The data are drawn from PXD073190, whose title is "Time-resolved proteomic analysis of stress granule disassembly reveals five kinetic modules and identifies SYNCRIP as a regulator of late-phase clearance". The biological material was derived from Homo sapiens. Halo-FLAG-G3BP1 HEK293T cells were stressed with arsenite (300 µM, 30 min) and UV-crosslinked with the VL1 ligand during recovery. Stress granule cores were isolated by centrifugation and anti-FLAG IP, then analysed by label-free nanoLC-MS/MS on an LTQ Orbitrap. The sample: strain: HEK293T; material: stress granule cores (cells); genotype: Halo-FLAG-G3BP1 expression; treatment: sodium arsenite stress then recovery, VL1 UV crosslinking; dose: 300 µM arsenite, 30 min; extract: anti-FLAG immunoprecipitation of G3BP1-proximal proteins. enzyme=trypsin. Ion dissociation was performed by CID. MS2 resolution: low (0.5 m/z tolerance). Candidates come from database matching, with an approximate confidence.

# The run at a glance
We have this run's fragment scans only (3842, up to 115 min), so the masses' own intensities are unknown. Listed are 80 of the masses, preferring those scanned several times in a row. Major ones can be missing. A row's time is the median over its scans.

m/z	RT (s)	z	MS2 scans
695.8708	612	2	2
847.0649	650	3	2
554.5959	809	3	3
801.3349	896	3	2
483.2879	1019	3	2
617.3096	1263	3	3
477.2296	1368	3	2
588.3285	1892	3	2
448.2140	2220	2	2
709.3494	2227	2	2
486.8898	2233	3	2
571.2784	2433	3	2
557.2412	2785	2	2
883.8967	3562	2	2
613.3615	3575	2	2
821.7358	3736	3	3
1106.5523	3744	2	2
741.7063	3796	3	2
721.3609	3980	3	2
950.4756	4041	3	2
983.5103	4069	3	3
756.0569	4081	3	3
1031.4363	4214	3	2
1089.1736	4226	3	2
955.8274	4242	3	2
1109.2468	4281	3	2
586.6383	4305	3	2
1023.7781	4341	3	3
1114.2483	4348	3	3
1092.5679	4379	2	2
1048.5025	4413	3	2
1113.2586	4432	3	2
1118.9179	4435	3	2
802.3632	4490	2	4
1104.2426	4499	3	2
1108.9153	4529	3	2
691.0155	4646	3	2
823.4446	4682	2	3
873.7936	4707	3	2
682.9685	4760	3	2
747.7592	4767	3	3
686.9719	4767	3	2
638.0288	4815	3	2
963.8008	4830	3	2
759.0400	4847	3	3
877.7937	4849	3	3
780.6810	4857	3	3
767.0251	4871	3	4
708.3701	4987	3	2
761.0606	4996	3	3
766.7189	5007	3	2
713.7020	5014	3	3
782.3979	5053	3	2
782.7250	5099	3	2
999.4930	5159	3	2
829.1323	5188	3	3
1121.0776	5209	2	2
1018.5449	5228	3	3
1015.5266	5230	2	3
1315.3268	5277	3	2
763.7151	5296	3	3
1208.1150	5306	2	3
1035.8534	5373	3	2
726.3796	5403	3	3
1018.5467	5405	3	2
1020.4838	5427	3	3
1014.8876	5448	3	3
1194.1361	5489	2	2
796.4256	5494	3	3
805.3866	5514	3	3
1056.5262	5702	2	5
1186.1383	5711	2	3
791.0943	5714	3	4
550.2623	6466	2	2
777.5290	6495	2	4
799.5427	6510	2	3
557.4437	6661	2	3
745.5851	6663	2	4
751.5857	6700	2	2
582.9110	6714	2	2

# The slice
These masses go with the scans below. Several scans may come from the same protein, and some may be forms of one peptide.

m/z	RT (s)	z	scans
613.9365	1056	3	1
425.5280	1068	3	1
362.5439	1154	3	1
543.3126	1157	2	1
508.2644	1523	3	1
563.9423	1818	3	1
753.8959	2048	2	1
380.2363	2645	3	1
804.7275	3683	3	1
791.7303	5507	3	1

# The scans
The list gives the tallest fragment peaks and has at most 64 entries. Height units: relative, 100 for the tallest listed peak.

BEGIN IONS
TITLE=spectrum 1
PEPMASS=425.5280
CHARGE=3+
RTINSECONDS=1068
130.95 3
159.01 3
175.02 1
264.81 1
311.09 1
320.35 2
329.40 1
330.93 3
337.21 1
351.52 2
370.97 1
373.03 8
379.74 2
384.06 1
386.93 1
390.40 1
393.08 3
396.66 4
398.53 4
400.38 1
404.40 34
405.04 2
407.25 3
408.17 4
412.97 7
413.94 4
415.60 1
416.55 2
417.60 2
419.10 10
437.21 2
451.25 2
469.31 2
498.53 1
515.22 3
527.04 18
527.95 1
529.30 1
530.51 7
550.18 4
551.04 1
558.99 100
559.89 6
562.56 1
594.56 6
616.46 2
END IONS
Top candidate: SAGWREHM(+15.99)ER [firm]
Fragment ions: b7(2+) (412.97), y7(2+) (530.51), y8(2+) (558.99), y9(2+) (594.56)

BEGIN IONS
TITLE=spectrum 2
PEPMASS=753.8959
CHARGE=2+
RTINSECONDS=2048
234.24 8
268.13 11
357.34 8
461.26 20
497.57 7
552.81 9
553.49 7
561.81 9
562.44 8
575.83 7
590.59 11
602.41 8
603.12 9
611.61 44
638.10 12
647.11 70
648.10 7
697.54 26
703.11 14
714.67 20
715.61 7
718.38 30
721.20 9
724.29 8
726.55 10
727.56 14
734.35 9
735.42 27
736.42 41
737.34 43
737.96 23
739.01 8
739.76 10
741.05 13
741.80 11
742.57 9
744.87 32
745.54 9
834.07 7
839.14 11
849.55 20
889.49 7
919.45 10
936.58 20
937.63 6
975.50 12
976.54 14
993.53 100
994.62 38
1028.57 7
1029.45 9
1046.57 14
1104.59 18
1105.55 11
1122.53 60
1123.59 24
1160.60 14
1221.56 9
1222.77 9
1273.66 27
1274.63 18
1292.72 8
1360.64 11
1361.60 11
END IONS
Top candidate: LTAVEGSMKENISK [firm]
Fragment ions: y2 (234.24), b3-18 (268.13), a4 (357.34), y4 (461.26), y9(2+) (497.57), y10(2+) (561.81), y11-18(2+) (602.41), y11(2+) (611.61), y12(2+) (647.11), y13(2+) (697.54), y6 (718.38), precursor-18(2+) (744.87), y7 (849.55), a9 (889.49), y8-17 (919.45), y8 (936.58), y8 isotope (937.63), y9-18 (975.50), y9-17 (976.54), y9 (993.53), y9 isotope (994.62), b10-18 (1028.57), b10-17 (1029.45), b10 (1046.57), y10-18 (1104.59), y10 (1122.53), y10 isotope (1123.59), b11 (1160.60), y11 (1221.56), b12 (1273.66), y12 (1292.72), b13 (1360.64), b13 isotope (1361.60)

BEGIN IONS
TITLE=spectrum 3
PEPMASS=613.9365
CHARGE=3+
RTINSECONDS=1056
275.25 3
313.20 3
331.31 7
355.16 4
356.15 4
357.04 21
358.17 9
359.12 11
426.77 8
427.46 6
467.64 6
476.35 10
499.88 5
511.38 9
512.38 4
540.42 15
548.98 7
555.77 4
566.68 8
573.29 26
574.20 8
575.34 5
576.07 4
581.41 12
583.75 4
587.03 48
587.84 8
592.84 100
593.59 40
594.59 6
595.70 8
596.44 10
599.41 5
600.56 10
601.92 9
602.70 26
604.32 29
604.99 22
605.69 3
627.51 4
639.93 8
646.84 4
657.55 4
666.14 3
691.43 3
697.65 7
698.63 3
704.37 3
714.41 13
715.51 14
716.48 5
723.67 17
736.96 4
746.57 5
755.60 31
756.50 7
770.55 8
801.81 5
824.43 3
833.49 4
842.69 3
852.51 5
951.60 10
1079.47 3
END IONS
Top candidate: RM(+15.99)EEEQHHWDDRR [good]
Fragment ions: y2-18 (313.20), y2 (331.31), y7(2+) (511.38), y9(2+) (639.93), b5 (691.43), y10(2+) (704.37), b11(2+) (755.60)

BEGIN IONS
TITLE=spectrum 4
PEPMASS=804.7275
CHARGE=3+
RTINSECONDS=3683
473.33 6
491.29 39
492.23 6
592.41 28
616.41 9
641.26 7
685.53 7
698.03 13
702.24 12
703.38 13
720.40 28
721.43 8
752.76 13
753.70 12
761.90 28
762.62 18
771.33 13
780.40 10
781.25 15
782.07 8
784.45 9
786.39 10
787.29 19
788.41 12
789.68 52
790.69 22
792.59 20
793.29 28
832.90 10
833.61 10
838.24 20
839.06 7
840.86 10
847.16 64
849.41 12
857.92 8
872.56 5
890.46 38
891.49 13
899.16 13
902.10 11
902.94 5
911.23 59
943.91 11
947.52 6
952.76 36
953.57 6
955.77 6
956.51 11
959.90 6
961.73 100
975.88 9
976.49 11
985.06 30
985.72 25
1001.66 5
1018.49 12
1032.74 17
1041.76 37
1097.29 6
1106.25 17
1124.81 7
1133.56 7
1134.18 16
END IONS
Top candidate: SNELGDVGVHC(+71.04)VLQGLQTPSC(+57.02)K [fair]
Fragment ions: y4 (491.29), y4 isotope (492.23), y5 (592.41), b12(2+) (641.26), b13(2+) (698.03), y6 (720.40), y6 isotope (721.43), b14(2+) (761.90), y13(2+) (771.33), y7 (833.61), b16(2+) (847.16), y15(2+) (849.41), y8-18 (872.56), y8 (890.46), y8 isotope (891.49), y16(2+) (899.16), b17-18(2+) (902.10), b17(2+) (911.23), y17-18(2+) (947.52), b18-18(2+) (952.76), y17(2+) (956.51), b18(2+) (961.73), y18(2+) (985.06), y9 (1018.49), y19(2+) (1041.76), y20-18(2+) (1097.29), y20(2+) (1106.25), b21-18(2+) (1124.81), b21(2+) (1133.56)

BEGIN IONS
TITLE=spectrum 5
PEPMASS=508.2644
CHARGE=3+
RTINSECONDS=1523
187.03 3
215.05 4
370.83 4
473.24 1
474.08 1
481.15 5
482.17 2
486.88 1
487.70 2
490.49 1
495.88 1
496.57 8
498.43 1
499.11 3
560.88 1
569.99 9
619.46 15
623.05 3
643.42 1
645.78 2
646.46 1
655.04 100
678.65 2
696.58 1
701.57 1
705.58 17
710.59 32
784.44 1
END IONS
Compared with scan 2, the neutral mass is about 15.99 Da heavier. Moved by the same mass, divided by the ion's charge: that scan's y10(2+) to 569.99, y11(2+) to 619.46, y12(2+) to 655.04, y13(2+) to 705.58.
Top candidate: LTAVEGSM(+15.99)KENISK [good]
Fragment ions: a2 (187.03), b2 (215.05), y10(2+) (569.99), y11(2+) (619.46), y12(2+) (655.04), y13(2+) (705.58)

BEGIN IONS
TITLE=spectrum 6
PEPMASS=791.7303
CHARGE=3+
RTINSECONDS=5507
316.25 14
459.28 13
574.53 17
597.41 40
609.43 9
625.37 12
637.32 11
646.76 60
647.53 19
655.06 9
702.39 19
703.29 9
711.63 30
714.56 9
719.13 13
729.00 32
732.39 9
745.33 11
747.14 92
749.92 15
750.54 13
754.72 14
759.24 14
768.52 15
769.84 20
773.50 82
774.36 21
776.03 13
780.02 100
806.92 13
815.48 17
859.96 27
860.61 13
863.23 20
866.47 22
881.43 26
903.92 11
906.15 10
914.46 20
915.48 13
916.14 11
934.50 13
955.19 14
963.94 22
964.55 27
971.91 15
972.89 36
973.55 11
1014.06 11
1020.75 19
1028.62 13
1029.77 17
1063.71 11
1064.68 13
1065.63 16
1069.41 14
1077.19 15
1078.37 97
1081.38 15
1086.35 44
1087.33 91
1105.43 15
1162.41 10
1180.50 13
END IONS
Top candidate: SLDLDSIIAEVKAQYEDIAQK with an aluminium ion in place of three protons (+23.958 Da) (unlocalised) [good]
Fragment ions: b3 (316.25), y4 (459.28), y10(2+) (597.41), b6-18 (637.32), y11(2+) (646.76), b12(2+) or b6 (655.06), y12(2+) (711.63), y13(2+) (747.14), b14(2+) (754.72), b7 (768.52), y15(2+) (859.96), y7 (866.47), b8 (881.43), b9-18 (934.50), y17(2+) (972.89), y18(2+) (1029.77), y9 (1065.63), b10 (1081.38), y19(2+) (1087.33), b11 (1180.50)

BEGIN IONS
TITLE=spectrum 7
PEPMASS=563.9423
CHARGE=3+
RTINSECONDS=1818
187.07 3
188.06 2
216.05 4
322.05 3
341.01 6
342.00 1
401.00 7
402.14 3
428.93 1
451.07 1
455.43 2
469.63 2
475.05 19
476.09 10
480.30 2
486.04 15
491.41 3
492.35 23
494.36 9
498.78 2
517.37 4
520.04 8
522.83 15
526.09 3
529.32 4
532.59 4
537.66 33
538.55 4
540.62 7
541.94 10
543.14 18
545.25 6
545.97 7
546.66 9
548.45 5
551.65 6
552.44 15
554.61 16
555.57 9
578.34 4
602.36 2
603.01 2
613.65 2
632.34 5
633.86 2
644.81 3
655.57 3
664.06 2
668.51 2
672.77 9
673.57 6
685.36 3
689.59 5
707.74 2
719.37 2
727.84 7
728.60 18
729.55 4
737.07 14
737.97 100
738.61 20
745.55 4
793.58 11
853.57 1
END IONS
Top candidate: SQSDLDFPGAADIPTR [good]
Fragment ions: y8(2+) (401.00), y10(2+) (522.83), y6-17 (655.57), y6 (672.77), y14(2+) (737.97), b7 (793.58)

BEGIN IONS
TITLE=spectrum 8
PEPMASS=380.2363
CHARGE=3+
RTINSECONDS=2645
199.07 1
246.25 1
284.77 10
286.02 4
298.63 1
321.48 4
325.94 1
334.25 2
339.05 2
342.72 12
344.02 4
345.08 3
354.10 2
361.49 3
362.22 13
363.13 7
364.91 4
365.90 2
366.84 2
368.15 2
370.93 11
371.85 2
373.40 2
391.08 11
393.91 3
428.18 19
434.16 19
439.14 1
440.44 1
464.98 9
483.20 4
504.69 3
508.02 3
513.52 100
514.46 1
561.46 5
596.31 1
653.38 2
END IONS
Top candidate: IPNRGIDLLK [firm]
Fragment ions: y9(3+) (342.72), y8(2+) (464.98), y9(2+) (513.52)

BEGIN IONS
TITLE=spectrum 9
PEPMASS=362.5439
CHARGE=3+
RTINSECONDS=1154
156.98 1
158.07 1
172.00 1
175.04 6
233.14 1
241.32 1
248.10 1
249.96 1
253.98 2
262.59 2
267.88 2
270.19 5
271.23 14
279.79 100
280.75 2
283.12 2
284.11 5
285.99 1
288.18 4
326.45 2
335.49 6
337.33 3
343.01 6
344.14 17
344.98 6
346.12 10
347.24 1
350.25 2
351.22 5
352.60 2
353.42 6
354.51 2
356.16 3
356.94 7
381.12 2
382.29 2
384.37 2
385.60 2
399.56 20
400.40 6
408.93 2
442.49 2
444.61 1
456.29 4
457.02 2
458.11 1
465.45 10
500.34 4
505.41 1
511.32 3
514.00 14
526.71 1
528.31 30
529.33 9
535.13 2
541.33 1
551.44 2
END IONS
Top candidate: RLEENRLR [firm]
Fragment ions: y1 (175.04), y2-17 or y4-17(2+) (271.23), y4(2+) (279.79), y2 (288.18), y5(2+) (344.14), b6(2+) or y6-18(2+) (399.56), y7(2+) (465.45), b4 (528.31), b4 isotope (529.33)

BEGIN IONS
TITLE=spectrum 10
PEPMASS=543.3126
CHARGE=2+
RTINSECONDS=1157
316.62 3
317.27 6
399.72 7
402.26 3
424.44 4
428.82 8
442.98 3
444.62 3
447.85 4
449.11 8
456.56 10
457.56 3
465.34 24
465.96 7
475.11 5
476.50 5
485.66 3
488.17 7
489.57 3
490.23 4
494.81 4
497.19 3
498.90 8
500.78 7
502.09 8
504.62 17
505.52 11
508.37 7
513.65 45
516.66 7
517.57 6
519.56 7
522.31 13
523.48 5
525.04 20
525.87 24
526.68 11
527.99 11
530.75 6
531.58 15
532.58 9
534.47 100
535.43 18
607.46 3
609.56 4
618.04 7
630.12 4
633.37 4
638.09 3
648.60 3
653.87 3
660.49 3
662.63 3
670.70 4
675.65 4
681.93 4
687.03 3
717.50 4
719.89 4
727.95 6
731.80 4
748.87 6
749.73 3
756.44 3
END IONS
Top candidate: RLEENRLR [good]
Fragment ions: y7(2+) (465.34), precursor-18(2+) (534.47)

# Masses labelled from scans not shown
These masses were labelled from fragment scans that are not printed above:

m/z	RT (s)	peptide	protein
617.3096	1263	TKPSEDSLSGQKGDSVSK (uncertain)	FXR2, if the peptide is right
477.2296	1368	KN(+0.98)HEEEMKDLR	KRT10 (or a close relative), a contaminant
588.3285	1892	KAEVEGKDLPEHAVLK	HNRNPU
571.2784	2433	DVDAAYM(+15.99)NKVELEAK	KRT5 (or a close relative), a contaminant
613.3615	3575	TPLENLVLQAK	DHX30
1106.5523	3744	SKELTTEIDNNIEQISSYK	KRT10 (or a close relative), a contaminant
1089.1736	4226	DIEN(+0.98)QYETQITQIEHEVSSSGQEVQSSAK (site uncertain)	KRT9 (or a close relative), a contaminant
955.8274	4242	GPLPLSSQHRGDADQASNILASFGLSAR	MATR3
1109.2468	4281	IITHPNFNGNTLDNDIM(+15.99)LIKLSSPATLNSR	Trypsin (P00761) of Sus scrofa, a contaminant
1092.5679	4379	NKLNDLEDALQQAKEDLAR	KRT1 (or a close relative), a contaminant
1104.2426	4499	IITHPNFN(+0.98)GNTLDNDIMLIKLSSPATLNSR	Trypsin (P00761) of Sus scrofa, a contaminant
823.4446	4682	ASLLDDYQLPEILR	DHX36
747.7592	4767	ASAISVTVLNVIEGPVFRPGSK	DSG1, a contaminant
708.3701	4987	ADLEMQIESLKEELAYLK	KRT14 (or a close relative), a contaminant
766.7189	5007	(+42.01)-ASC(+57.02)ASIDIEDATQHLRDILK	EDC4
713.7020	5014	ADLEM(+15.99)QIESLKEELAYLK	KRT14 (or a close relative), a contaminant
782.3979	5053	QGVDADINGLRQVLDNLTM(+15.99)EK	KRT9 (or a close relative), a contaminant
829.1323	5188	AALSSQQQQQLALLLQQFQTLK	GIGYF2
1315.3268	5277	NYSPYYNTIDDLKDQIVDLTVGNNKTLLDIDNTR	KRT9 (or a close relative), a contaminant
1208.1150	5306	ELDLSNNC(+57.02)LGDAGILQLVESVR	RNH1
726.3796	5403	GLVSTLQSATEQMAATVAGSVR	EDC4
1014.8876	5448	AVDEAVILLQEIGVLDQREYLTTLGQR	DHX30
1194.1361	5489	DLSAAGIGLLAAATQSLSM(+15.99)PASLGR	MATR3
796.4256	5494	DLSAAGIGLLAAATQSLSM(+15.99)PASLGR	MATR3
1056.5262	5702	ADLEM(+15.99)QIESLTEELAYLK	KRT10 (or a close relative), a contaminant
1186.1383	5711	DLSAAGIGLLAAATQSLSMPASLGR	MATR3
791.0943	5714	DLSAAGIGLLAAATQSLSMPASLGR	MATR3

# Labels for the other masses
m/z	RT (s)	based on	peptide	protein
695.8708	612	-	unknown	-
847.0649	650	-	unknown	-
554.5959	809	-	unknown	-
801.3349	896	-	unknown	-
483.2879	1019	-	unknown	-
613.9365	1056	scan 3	RM(+15.99)EEEQHHWDDRR	ZFR
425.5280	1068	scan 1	SAGWREHM(+15.99)ER	GIGYF2
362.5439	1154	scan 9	RLEENRLR	GIGYF2
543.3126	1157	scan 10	RLEENRLR	GIGYF2
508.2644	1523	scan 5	LTAVEGSM(+15.99)KENISK	EDC4
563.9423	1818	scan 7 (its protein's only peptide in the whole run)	SQSDLDFPGAADIPTR	MAP4 (rests on one peptide)
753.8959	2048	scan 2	LTAVEGSMKENISK	EDC4
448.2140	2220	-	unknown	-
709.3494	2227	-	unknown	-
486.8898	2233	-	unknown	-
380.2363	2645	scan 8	IPNRGIDLLK	MATR3
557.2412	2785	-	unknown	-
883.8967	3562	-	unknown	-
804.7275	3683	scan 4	SNELGDVGVHC(+71.04)VLQGLQTPSC(+57.02)K (uncertain)	RNH1, if the peptide is right
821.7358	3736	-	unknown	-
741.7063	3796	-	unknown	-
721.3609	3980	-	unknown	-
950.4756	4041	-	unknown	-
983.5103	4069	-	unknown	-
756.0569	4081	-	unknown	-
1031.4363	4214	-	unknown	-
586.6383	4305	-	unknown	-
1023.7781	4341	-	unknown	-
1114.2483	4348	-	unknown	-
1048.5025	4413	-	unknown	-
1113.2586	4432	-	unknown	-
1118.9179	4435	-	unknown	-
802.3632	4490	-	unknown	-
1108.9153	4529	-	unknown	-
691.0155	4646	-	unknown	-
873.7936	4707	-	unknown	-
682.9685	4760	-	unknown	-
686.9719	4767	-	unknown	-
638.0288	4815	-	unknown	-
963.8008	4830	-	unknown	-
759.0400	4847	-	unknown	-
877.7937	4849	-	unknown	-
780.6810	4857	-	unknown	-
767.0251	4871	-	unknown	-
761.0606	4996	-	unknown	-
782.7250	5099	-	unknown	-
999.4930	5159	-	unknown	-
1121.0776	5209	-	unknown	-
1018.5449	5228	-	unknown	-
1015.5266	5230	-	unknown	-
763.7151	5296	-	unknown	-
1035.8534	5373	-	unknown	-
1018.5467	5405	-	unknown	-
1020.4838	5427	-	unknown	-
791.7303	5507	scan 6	SLDLDSIIAEVKAQYEDIAQK, carrying an aluminium ion in place of three protons (+23.958 Da) at an undetermined site	KRT1 (or a close relative), a contaminant
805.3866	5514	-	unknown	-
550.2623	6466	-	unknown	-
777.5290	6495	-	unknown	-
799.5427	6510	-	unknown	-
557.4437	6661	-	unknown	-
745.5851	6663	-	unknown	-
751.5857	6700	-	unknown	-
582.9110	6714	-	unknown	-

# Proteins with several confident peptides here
- Scans 1, 9 and 10: 2 peptides of GRB10-interacting GYF protein 2 (GIGYF2, Q6Y7W6). These scans cover residues 242-251 and 860-867 of its 1299 residues.